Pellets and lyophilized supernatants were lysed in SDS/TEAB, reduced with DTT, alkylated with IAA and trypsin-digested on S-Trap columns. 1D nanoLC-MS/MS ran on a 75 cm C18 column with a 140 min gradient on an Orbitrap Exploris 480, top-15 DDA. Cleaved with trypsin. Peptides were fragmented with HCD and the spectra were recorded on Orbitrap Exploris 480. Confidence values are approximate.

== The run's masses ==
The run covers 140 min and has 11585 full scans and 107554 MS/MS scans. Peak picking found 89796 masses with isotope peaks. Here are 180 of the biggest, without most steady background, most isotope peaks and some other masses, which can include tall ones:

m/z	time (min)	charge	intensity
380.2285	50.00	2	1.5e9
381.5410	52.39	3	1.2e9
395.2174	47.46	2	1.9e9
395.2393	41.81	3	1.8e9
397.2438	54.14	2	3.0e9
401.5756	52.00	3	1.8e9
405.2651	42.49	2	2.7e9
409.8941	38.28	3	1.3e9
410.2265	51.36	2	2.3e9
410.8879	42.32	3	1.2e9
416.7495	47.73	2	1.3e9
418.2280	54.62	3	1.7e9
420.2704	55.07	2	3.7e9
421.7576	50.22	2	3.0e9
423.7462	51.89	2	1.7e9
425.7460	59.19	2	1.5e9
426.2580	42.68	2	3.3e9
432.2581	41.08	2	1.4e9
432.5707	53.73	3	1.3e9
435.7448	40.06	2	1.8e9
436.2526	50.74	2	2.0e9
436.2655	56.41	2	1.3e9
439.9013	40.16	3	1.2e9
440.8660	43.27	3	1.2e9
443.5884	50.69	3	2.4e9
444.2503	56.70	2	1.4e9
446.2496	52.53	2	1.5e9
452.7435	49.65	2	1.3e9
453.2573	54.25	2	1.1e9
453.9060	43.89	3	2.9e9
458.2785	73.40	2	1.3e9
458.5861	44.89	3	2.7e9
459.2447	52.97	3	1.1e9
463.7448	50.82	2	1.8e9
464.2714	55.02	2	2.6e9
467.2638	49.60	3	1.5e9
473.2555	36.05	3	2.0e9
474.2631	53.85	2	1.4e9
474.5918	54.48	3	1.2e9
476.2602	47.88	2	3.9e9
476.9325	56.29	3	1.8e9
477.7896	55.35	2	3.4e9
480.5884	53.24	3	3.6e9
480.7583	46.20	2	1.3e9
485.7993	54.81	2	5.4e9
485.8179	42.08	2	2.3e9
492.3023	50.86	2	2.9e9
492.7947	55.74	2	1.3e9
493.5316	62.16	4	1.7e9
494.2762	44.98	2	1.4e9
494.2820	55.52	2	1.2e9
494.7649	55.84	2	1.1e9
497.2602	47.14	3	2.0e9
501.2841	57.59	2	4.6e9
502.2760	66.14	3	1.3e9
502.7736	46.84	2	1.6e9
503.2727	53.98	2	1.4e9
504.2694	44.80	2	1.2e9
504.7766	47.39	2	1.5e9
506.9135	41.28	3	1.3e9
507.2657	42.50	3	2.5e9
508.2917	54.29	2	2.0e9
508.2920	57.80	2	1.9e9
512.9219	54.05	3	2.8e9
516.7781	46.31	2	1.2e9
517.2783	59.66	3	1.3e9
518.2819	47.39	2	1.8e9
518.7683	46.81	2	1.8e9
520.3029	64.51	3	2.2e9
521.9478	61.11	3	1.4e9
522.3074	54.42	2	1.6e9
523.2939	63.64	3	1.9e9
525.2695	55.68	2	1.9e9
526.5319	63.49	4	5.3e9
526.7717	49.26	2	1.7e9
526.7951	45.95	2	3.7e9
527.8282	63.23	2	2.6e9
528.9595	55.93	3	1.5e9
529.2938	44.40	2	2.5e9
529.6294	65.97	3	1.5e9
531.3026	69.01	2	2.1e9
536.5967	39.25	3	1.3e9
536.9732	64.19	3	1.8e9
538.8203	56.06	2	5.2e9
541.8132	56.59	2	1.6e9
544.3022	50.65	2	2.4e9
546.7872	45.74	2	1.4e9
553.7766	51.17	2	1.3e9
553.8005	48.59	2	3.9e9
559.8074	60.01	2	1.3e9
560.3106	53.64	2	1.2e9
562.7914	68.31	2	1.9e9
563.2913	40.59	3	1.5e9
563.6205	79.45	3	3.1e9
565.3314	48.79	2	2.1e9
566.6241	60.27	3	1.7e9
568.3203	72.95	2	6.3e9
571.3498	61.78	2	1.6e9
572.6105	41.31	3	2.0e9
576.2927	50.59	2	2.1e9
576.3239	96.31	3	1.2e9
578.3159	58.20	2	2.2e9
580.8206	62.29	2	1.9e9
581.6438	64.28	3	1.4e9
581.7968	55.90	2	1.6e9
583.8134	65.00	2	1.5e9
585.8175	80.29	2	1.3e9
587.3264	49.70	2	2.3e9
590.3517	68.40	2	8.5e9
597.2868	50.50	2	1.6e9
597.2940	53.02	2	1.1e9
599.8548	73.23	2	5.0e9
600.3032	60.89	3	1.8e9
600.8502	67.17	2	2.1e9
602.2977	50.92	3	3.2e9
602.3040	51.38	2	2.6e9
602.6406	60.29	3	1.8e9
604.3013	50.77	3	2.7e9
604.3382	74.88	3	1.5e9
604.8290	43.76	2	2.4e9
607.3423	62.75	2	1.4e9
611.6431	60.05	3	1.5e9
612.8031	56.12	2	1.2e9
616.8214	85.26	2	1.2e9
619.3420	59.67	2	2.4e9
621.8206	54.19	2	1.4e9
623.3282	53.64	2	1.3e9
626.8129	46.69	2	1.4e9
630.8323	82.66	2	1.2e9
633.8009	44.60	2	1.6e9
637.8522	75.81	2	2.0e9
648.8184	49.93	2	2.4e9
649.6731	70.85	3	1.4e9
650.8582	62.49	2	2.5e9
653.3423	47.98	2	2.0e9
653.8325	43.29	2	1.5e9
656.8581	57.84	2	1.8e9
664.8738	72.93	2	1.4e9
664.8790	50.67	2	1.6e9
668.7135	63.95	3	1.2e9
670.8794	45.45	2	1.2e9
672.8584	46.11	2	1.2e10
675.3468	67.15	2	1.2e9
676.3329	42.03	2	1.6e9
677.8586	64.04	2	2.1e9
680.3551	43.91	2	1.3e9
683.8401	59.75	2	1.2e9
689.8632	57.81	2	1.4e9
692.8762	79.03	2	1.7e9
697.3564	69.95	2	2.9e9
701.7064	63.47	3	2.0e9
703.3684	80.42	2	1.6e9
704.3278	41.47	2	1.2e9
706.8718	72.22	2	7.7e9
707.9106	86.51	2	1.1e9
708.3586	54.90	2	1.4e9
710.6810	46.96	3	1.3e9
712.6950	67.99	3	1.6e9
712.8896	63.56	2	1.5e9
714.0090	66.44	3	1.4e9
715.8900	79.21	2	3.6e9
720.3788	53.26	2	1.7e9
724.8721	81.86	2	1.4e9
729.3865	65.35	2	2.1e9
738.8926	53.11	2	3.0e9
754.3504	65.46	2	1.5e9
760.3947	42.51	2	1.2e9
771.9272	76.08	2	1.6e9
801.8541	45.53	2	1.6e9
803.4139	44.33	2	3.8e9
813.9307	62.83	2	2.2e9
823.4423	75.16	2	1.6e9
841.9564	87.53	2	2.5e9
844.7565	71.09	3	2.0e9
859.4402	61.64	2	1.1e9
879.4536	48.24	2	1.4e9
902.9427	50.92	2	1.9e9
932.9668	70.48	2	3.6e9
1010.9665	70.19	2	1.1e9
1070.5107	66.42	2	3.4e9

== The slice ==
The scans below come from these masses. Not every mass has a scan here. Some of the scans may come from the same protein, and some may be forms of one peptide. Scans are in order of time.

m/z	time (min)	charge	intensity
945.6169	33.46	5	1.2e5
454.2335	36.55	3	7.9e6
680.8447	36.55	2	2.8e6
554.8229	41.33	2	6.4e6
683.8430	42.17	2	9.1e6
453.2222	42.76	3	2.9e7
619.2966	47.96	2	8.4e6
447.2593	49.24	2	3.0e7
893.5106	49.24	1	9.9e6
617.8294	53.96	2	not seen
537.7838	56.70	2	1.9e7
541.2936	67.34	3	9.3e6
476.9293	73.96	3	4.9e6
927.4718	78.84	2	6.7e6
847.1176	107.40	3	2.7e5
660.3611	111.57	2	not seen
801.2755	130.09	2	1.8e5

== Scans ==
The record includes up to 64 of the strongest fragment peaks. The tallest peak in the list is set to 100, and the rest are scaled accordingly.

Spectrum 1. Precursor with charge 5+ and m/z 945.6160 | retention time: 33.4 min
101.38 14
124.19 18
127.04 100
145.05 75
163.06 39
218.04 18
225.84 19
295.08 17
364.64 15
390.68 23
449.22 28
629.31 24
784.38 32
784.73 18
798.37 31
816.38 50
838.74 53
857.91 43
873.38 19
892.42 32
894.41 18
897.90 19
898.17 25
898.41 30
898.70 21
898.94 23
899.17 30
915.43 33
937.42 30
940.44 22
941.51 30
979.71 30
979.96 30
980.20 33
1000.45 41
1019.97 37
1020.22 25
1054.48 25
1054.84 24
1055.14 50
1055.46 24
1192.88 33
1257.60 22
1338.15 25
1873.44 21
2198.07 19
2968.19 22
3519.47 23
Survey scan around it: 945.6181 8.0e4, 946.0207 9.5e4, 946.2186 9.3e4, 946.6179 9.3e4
Top candidate: no reliable match

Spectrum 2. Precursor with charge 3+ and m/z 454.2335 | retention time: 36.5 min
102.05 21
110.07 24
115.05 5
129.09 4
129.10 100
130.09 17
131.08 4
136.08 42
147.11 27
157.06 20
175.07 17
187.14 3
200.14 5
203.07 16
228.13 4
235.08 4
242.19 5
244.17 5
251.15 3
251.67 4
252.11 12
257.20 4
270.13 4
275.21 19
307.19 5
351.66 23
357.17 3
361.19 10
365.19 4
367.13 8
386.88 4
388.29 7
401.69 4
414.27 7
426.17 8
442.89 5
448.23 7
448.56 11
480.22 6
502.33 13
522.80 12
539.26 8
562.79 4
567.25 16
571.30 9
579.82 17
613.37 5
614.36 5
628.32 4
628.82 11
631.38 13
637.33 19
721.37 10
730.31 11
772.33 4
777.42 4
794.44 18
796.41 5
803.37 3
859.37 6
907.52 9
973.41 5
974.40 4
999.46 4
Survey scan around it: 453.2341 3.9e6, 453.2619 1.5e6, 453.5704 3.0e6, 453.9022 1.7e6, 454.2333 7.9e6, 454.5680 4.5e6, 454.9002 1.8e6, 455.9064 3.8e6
Top candidate: SDNHLYENIKK
Certainty: confident, 99%
Protein: Long-chain fatty acid--CoA ligase (EAJ06_12450, A0A4Q5HEN6, Bacteroides intestinalis)
Ions assigned: 102.05 -> imm. E, 110.07 -> imm. H, 129.10 -> y1-H2O+, 130.09 -> y1-NH3+, 136.08 -> imm. Y, 147.11 -> y1+, 175.07 -> a2+, 200.14 -> internal NI-CO, 203.07 -> b2+, 228.13 -> internal NI, 242.19 -> internal IK, 251.15 -> internal HL, 251.67 -> y4++, 252.11 -> internal NH, 257.20 -> y2-H2O+, 275.21 -> y2+, 307.19 -> y5-H2O++, 365.19 -> internal NHL, 367.13 -> internal DNH, 386.88 -> y9+++, 388.29 -> y3+, 448.23 -> prec-H2O+++, 448.56 -> prec-NH3+++, 480.22 -> internal DNHL, 502.33 -> y4+, 522.80 -> y8++, 539.26 -> a5+, 567.25 -> b5+, 571.30 -> y9-NH3++, 579.82 -> y9++, 613.37 -> y5-H2O+, 614.36 -> y5-NH3+, 628.32 -> y10-H2O++, 628.82 -> y10-NH3++, 631.38 -> y5+, 637.33 -> y10++, 730.31 -> b6+, 777.42 -> y6-NH3+, 794.44 -> y6+, 859.37 -> b7+, 907.52 -> y7+, 973.41 -> b8+

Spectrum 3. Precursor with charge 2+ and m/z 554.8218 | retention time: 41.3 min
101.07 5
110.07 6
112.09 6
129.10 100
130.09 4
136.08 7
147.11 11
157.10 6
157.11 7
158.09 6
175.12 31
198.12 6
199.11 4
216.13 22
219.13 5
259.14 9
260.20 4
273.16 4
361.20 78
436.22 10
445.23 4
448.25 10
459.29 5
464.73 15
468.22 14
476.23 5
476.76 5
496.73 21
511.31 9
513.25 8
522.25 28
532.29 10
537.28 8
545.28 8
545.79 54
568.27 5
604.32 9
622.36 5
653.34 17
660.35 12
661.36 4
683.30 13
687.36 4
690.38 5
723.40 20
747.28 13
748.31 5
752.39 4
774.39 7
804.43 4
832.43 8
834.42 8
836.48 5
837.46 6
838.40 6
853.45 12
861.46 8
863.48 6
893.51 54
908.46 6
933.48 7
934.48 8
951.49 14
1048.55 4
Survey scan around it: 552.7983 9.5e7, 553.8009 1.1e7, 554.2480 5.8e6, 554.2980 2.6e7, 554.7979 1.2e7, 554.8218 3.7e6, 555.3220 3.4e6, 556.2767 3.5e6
Top candidate: SKGITYAQLK
Certainty: confident, 99%
Protein: Membrane-bound lytic murein transglycosylase D (mltD_2, A0A6N2XCK1, Bacteroides intestinalis)
Ions assigned: 101.07 -> imm. Q, 129.10 -> y1-H2O+, 130.09 -> y1-NH3+, 136.08 -> imm. Y, 147.11 -> y1+, 198.12 -> b2-H2O+, 199.11 -> b2-NH3+, 216.13 -> b2+, 260.20 -> y2+, 273.16 -> b3+, 361.20 -> b7++, 459.29 -> y4+, 511.31 -> y9++, 622.36 -> y5+, 723.40 -> y6+, 832.43 -> b8-NH3+, 836.48 -> y7+, 893.51 -> y8+
Likely interfering peptide: RNFIETATR (2+), giving 175.12 -> y1+, 448.25 -> y4+, 660.35 -> b5+, 690.38 -> y6+, 933.48 -> b8+, 951.49 -> y8+

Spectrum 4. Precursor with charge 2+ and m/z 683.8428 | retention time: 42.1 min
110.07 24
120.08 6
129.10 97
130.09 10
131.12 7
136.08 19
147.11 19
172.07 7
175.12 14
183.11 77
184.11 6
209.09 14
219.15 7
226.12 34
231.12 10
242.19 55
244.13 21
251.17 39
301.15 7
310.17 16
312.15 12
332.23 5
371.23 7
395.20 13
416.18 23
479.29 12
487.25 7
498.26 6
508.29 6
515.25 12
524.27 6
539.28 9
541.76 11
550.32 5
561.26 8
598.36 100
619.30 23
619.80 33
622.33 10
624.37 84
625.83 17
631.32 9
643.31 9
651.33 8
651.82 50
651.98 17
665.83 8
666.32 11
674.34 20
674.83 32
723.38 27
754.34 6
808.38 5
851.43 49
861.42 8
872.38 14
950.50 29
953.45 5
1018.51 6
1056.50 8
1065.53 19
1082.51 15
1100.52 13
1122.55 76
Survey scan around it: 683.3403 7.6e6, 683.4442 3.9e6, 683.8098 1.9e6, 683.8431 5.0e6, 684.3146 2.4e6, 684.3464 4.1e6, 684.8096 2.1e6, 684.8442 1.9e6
Top candidate: KHFDQALTDYK selected as M+1
Certainty: leaning, 75%
Protein: Outer membrane protein assembly factor BamD (bamD, A0A4V1YW02, Bacteroides intestinalis), if the peptide is right
Ions assigned: 110.07 -> imm. H, 120.08 -> imm. F, 129.10 -> y1-H2O+, 130.09 -> y1-NH3+, 136.08 -> imm. Y, 147.11 -> y1+, 310.17 -> y2+, 541.76 -> y9-H2O++, 619.30 -> y10++, 674.34 -> prec-H2O++, 674.83 -> prec-NH3++, 953.45 -> y8+, 1056.50 -> b9+, 1082.51 -> y9-H2O+, 1100.52 -> y9+

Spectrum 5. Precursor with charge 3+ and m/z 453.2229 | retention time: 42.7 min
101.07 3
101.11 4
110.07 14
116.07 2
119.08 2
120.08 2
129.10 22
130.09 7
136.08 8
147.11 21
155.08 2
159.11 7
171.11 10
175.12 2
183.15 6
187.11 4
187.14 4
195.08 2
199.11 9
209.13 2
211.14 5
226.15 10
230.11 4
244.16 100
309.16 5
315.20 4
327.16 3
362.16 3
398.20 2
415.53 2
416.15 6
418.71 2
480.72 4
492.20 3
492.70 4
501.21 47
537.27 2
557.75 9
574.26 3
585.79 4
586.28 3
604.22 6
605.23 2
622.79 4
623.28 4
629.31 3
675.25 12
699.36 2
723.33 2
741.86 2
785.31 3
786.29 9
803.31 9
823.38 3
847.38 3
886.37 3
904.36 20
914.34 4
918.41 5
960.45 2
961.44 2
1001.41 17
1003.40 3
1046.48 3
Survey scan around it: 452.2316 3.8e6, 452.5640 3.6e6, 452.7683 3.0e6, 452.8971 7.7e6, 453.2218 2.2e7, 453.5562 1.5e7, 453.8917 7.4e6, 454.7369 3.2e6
Top candidate: IPTQAGMHYDPK
Certainty: confident, 99%
Protein: Membrane-bound lytic murein transglycosylase D (mltD_2, A0A6N2XCK1, Bacteroides intestinalis)
Ions assigned: 101.07 -> imm. Q, 101.11 -> imm. K, 110.07 -> imm. H, 129.10 -> y1-H2O+, 130.09 -> y1-NH3+, 136.08 -> imm. Y, 147.11 -> y1+, 183.15 -> a2+, 211.14 -> b2+, 226.15 -> y2-H2O+, 244.16 -> y2+, 309.16 -> internal PTQ-H2O, 327.16 -> internal PTQ, 398.20 -> internal PTQA, 415.53 -> y11+++, 416.15 -> internal HYD, 418.71 -> b8++, 557.75 -> b10++, 574.26 -> y10++, 622.79 -> y11++, 847.38 -> y7+, 918.41 -> y8+, 1046.48 -> y9+

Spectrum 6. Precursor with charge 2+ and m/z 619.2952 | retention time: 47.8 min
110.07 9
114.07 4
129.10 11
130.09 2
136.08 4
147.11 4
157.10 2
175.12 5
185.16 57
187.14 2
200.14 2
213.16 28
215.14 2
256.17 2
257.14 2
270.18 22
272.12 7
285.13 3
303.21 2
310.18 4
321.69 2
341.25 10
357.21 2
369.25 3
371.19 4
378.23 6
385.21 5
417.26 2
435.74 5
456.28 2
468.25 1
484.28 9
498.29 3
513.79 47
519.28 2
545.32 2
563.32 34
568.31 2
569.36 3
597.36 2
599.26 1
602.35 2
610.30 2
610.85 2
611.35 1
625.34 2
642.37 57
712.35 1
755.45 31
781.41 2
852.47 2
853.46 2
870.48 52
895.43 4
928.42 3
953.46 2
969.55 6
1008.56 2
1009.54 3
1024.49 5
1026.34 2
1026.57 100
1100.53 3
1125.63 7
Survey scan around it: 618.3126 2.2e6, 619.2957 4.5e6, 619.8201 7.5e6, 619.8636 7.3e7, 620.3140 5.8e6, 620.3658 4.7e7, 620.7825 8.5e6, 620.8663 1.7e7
Top candidate: HFDQALTDYK
Certainty: fairly confident, 90%
Protein: Outer membrane protein assembly factor BamD (bamD, A0A4V1YW02, Bacteroides intestinalis)
Ions assigned: 110.07 -> imm. H, 129.10 -> y1-H2O+, 130.09 -> y1-NH3+, 136.08 -> imm. Y, 147.11 -> y1+, 257.14 -> a2+, 285.13 -> b2+, 310.18 -> y2+, 599.26 -> b5+, 610.30 -> prec-H2O++, 712.35 -> b6+, 928.42 -> b8+, 953.46 -> y8+, 1100.53 -> y9+
Likely interfering peptide: IVGVDLPQNKR (2+), giving 175.12 -> y1+, 213.16 -> b2+, 270.18 -> b3+, 303.21 -> y2+, 369.25 -> b4+, 417.26 -> y3+, 484.28 -> b5+, 545.32 -> y4+, 597.36 -> b6+, 642.37 -> y5+, 755.45 -> y6+, 870.48 -> y7+, 969.55 -> y8+, 1026.57 -> y9+, 1125.63 -> y10+

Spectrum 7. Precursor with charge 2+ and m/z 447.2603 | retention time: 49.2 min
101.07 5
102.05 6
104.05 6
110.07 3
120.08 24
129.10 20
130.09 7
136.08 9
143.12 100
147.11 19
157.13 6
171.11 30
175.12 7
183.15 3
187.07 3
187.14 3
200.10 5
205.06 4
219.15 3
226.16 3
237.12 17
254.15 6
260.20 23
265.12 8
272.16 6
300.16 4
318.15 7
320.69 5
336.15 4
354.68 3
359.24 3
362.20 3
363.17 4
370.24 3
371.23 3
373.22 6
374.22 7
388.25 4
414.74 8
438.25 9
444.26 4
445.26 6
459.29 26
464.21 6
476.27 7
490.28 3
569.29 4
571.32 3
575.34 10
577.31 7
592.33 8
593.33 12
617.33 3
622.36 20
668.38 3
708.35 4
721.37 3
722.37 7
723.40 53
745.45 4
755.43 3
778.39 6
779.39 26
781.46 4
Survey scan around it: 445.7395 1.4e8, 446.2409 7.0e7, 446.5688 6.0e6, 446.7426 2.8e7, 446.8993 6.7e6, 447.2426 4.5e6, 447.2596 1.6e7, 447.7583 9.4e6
Relative to scan 3, this peptide measures about 215.12 Da lighter. Recurring here: scan 3's y1+, y2+, y4+, y5+ and y6+.
Top candidate: GITYAQLK
Certainty: confident, 99%
Protein: Membrane-bound lytic murein transglycosylase D (mltD_2, A0A6N2XCK1, Bacteroides intestinalis)
Ions assigned: 101.07 -> imm. Q, 129.10 -> y1-H2O+, 130.09 -> y1-NH3+, 136.08 -> imm. Y, 143.12 -> a2+, 147.11 -> y1+, 171.11 -> b2+, 200.10 -> internal AQ, 237.12 -> internal TY-CO, 254.15 -> b3-H2O+, 260.20 -> y2+, 265.12 -> internal TY, 272.16 -> b3+, 336.15 -> internal TYA, 362.20 -> y6++, 363.17 -> internal YAQ, 370.24 -> y3-H2O+, 371.23 -> y3-NH3+, 388.25 -> y3+, 438.25 -> prec-H2O++, 459.29 -> y4+, 464.21 -> internal TYAQ, 622.36 -> y5+, 723.40 -> y6+

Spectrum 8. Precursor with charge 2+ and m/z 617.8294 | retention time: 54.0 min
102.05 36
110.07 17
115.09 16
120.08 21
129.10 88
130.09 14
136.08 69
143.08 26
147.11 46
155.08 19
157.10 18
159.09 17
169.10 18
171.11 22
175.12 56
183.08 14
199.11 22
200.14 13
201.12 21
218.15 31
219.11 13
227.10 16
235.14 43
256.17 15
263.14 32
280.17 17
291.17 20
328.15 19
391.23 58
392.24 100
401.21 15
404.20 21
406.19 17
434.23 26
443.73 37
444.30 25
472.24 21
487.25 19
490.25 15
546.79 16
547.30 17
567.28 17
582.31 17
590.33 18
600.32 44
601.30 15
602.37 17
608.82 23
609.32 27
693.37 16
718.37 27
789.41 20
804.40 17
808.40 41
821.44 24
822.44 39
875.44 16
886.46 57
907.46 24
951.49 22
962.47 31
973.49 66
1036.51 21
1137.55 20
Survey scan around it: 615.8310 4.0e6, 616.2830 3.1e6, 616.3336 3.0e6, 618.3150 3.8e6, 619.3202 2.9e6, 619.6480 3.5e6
Top candidate: AALSAFDDRIR
Certainty: confident, 99%
Protein: Alkyl hydroperoxide reductase subunit F (ahpF, A0A6N2WYB3, Bacteroides intestinalis)
Ions assigned: 115.09 -> a2+, 120.08 -> imm. F, 143.08 -> b2+, 175.12 -> y1+, 256.17 -> b3+, 444.30 -> y3+, 490.25 -> y8++, 546.79 -> y9++, 547.30 -> y9++ isotope, 582.31 -> y10++, 608.82 -> prec-H2O++, 609.32 -> prec-NH3++, 804.40 -> y6-NH3+, 821.44 -> y6+, 875.44 -> y7-NH3+, 962.47 -> y8-NH3+
Likely interfering peptide: VYSPATELAER (2+), giving 263.14 -> b2+, 718.37 -> y6+, 789.41 -> y7+, 886.46 -> y8+, 973.49 -> y9+

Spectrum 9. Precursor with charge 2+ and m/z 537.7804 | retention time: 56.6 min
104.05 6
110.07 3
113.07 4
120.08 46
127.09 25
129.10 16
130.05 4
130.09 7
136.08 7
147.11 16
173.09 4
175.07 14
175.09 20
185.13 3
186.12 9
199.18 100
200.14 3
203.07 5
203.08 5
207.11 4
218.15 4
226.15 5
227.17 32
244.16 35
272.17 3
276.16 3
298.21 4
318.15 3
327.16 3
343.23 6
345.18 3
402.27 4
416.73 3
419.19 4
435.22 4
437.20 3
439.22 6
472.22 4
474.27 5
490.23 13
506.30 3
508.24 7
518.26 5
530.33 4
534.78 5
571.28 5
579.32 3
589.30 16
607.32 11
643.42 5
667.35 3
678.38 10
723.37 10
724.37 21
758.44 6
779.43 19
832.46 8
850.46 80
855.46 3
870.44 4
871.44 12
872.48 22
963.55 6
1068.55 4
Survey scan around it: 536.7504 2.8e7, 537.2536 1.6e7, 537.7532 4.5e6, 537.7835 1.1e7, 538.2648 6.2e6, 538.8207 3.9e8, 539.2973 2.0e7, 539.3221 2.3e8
Top candidate: AMNDLQALAK
Certainty: fairly confident, 90%
Protein: Outer membrane protein assembly factor BamD (bamD, A0A4V1YW02, Bacteroides intestinalis)
Ions assigned: 104.05 -> imm. M, 129.10 -> y1-H2O+, 130.09 -> y1-NH3+, 147.11 -> y1+, 175.09 -> a2+, 200.14 -> y2-H2O+, 203.08 -> b2+, 218.15 -> y2+, 402.27 -> y4+, 530.33 -> y5+, 643.42 -> y6+, 758.44 -> y7+, 855.46 -> y8-NH3+, 872.48 -> y8+

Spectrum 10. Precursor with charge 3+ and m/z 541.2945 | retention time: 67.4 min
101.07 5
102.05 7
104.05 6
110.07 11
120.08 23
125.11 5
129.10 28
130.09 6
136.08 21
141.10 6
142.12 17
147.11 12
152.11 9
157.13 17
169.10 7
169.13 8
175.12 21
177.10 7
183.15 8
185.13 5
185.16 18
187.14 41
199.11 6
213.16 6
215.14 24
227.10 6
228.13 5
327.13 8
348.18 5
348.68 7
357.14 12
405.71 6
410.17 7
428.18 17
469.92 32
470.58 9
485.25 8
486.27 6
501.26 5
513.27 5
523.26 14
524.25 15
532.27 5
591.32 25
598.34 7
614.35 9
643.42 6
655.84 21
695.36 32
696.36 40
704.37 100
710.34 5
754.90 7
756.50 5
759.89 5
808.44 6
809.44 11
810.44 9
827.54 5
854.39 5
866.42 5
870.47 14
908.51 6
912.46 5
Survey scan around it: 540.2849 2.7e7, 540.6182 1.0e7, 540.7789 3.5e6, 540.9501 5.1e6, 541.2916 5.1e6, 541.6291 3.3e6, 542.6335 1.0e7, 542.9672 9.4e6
Top candidate: LTPELRNEALYFR
Certainty: confident, 99%
Protein: Outer membrane protein assembly factor BamD (bamD, A0A4V1YW02, Bacteroides intestinalis)
Ions assigned: 102.05 -> imm. E, 120.08 -> imm. F, 136.08 -> imm. Y, 157.13 -> internal AL-CO, 175.12 -> y1+, 185.13 -> internal AL, 187.14 -> a2+, 199.11 -> internal TP, 215.14 -> b2+, 227.10 -> internal PE, 469.92 -> y11+++, 485.25 -> y3+, 591.32 -> y9++, 598.34 -> y4+, 655.84 -> y10++, 704.37 -> y11++, 754.90 -> y12++, 912.46 -> y7+

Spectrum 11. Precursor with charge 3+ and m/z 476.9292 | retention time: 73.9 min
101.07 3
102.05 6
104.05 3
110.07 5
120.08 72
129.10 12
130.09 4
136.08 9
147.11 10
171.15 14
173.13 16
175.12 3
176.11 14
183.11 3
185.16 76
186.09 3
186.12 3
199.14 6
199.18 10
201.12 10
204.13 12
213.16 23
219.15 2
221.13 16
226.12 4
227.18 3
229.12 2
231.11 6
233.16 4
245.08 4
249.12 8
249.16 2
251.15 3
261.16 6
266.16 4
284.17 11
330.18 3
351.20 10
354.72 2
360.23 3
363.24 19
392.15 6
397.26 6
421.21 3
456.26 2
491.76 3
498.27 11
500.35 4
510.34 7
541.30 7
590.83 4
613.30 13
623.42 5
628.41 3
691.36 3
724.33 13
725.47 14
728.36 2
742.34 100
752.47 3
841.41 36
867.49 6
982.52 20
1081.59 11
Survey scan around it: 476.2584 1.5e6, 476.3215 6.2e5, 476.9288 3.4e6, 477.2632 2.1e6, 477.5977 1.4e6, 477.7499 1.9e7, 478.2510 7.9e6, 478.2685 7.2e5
Top candidate: FTVVDDELLIHK
Certainty: confident, 99%
Protein: Long-chain fatty acid--CoA ligase (EAJ06_12450, A0A4Q5HEN6, Bacteroides intestinalis)
Ions assigned: 102.05 -> imm. E, 110.07 -> imm. H, 120.08 -> imm. F, 129.10 -> y1-H2O+, 130.09 -> y1-NH3+, 147.11 -> y1+, 221.13 -> a2+, 231.11 -> b2-H2O+, 249.12 -> b2+, 266.16 -> y2-H2O+, 284.17 -> y2+, 330.18 -> b3-H2O+, 397.26 -> y3+, 491.76 -> y8++, 510.34 -> y4+, 541.30 -> y9++, 590.83 -> y10++, 623.42 -> y5+, 752.47 -> y6+, 867.49 -> y7+, 982.52 -> y8+, 1081.59 -> y9+
Likely interfering peptide: LVEDFFGK (2+), giving 204.13 -> y2+, 213.16 -> b2+, 351.20 -> y3+, 498.27 -> y4+, 613.30 -> y5+, 742.34 -> y6+, 841.41 -> y7+

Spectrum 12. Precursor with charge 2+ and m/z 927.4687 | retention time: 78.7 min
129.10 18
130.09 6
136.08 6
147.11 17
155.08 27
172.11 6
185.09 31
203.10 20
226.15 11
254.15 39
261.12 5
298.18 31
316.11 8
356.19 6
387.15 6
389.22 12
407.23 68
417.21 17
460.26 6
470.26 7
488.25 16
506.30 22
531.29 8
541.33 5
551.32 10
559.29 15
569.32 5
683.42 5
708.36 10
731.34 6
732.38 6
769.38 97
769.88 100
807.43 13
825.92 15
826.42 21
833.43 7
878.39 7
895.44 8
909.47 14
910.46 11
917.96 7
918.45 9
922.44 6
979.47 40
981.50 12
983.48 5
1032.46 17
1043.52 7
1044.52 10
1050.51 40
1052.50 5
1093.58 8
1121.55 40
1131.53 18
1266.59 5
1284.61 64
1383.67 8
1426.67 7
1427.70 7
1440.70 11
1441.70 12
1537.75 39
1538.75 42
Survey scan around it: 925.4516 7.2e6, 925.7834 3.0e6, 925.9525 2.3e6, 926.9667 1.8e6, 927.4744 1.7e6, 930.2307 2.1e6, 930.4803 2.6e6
Top candidate: TTLPGVYAAGDVSDVPYK selected as M+1
Certainty: confident, 99%
Protein: Alkyl hydroperoxide reductase subunit F (ahpF, A0A6N2WYB3, Bacteroides intestinalis)
Ions assigned: 129.10 -> y1-H2O+, 130.09 -> y1-NH3+, 136.08 -> imm. Y, 147.11 -> y1+, 155.08 -> internal PG, 185.09 -> b2-H2O+, 203.10 -> b2+, 254.15 -> internal PGV, 261.12 -> internal PY, 298.18 -> b3-H2O+, 389.22 -> y3-H2O+, 407.23 -> y3+, 417.21 -> internal PGVY, 470.26 -> b5+, 488.25 -> internal PGVYA, 506.30 -> y4+, 541.33 -> a6+, 551.32 -> b6-H2O+, 559.29 -> internal PGVYAA, 569.32 -> b6+, 708.36 -> y6+, 769.38 -> y15++, 769.88 -> y15++ isotope, 807.43 -> y7+, 825.92 -> y16++, 826.42 -> y16++ isotope, 917.96 -> prec-H2O++, 918.45 -> prec-NH3++, 922.44 -> y8+, 979.47 -> y9+, 1050.51 -> y10+, 1121.55 -> y11+, 1266.59 -> y12-H2O+, 1284.61 -> y12+, 1383.67 -> y13+, 1440.70 -> y14+, 1441.70 -> y14+ isotope, 1537.75 -> y15+, 1538.75 -> y15+ isotope

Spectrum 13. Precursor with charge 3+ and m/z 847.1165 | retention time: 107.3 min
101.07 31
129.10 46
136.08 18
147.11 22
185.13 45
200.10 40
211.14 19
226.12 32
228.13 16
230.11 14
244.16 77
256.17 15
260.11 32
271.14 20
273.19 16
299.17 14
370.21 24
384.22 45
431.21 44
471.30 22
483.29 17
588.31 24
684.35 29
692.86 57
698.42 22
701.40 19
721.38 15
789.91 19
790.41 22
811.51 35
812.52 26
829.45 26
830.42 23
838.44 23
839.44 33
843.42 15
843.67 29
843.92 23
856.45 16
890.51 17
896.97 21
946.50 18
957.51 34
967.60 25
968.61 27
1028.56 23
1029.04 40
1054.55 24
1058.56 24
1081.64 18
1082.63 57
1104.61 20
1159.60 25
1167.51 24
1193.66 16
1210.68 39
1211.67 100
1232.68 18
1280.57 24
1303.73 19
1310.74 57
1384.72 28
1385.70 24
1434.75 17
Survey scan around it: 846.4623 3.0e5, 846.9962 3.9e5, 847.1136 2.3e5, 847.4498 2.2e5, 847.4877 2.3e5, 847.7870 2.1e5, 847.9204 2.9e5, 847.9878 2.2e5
Top candidate: ETVGIENLISVPQTTGAQLADNLR
Certainty: fairly confident, 90%
Protein: Alkyl hydroperoxide reductase subunit F (ahpF, A0A6N2WYB3, Bacteroides intestinalis)
Ions assigned: 101.07 -> imm. Q, 588.31 -> y5+, 684.35 -> y13-NH3++, 692.86 -> y13++, 701.40 -> y6+, 829.45 -> y7+, 838.44 -> b8-H2O+, 856.45 -> b8+, 957.51 -> y9+, 1058.56 -> y10+, 1159.60 -> y11+, 1384.72 -> y13+
Likely interfering peptide: IAAQVENGVLNINLPK (2+), giving 147.11 -> y1+, 185.13 -> b2+, 244.16 -> y2+, 256.17 -> b3+, 384.22 -> b4+, 483.29 -> b5+, 698.42 -> y6+, 811.51 -> y7+, 967.60 -> y9+, 1210.68 -> y11+

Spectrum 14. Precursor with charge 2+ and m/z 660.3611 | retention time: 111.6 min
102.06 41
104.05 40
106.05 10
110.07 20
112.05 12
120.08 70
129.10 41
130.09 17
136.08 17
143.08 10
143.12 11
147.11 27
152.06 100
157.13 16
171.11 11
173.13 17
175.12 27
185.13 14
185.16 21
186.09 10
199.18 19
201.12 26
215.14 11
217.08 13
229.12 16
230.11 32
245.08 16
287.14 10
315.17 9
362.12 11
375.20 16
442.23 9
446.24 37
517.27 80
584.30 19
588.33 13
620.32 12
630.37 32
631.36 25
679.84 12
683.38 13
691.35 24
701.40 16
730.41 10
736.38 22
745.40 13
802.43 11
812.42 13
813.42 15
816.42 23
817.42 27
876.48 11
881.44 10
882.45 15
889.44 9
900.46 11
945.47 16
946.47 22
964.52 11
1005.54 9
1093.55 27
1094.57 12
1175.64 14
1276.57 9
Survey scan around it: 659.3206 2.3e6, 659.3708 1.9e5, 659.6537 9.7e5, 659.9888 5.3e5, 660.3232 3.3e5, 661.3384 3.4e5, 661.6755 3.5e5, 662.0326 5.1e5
Top candidate: none found
Several fragments fit a peptide of similar m/z: TPVSQAVESMEDAIAAAER (3+), giving 175.12 -> y1+, 375.20 -> y3+, 446.24 -> y4+, 517.27 -> y5+, 584.30 -> b6+, 683.38 -> b7+, 701.40 -> y7+, 816.42 -> y8+, 945.47 -> y9+

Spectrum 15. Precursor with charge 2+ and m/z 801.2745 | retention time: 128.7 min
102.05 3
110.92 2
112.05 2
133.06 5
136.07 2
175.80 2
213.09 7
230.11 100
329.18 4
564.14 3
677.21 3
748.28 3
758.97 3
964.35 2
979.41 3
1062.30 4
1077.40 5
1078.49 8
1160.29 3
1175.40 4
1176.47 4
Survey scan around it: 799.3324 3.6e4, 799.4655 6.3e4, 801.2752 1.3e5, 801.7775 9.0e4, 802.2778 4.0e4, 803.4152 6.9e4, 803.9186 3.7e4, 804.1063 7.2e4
Top candidate: no confident match

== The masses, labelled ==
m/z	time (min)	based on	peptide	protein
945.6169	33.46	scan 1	unassigned	-
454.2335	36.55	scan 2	SDNHLYENIKK	Long-chain fatty acid--CoA ligase (A0A4Q5HEN6)
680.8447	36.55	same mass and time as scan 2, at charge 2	SDNHLYENIKK	Long-chain fatty acid--CoA ligase (A0A4Q5HEN6)
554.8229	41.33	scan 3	SKGITYAQLK	Membrane-bound lytic murein transglycosylase D (A0A6N2XCK1)
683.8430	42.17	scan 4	KHFDQALTDYK selected as M+1 (uncertain)	bamD, if the peptide is right
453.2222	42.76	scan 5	IPTQAGMHYDPK	Membrane-bound lytic murein transglycosylase D (A0A6N2XCK1)
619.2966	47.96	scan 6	HFDQALTDYK	bamD
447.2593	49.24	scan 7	GITYAQLK	Membrane-bound lytic murein transglycosylase D (A0A6N2XCK1)
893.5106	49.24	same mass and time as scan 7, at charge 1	GITYAQLK	Membrane-bound lytic murein transglycosylase D (A0A6N2XCK1)
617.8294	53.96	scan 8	AALSAFDDRIR	ahpF
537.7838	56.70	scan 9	AMNDLQALAK	bamD
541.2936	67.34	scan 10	LTPELRNEALYFR	bamD
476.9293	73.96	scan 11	FTVVDDELLIHK	Long-chain fatty acid--CoA ligase (A0A4Q5HEN6)
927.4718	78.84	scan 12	TTLPGVYAAGDVSDVPYK selected as M+1	ahpF
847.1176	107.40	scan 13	ETVGIENLISVPQTTGAQLADNLR	ahpF
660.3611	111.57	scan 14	unassigned	-
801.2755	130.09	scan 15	unassigned	-

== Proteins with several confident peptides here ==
- Scans 2 and 11: 2 peptides of Long-chain fatty acid--CoA ligase (EAJ06_12450, A0A4Q5HEN6, Bacteroides intestinalis). These scans cover residues 215-225 and 262-273 of its 405 residues.
- Scans 3, 5 and 7: 3 peptides of Membrane-bound lytic murein transglycosylase D (mltD_2, A0A6N2XCK1, Bacteroides intestinalis). These scans cover residues 271-280 and 303-314 of its 326 residues.
- Scans 6, 9 and 10: 3 peptides of Outer membrane protein assembly factor BamD (bamD, A0A4V1YW02, Bacteroides intestinalis). These scans cover residues 828-837, 882-894 and 907-916 of its 1010 residues. Scan 4 may belong here too.
- Scans 8, 12 and 13: 3 peptides of Alkyl hydroperoxide reductase subunit F (ahpF, A0A6N2WYB3, Bacteroides intestinalis). These scans cover residues 253-276, 477-494 and 506-516 of its 519 residues.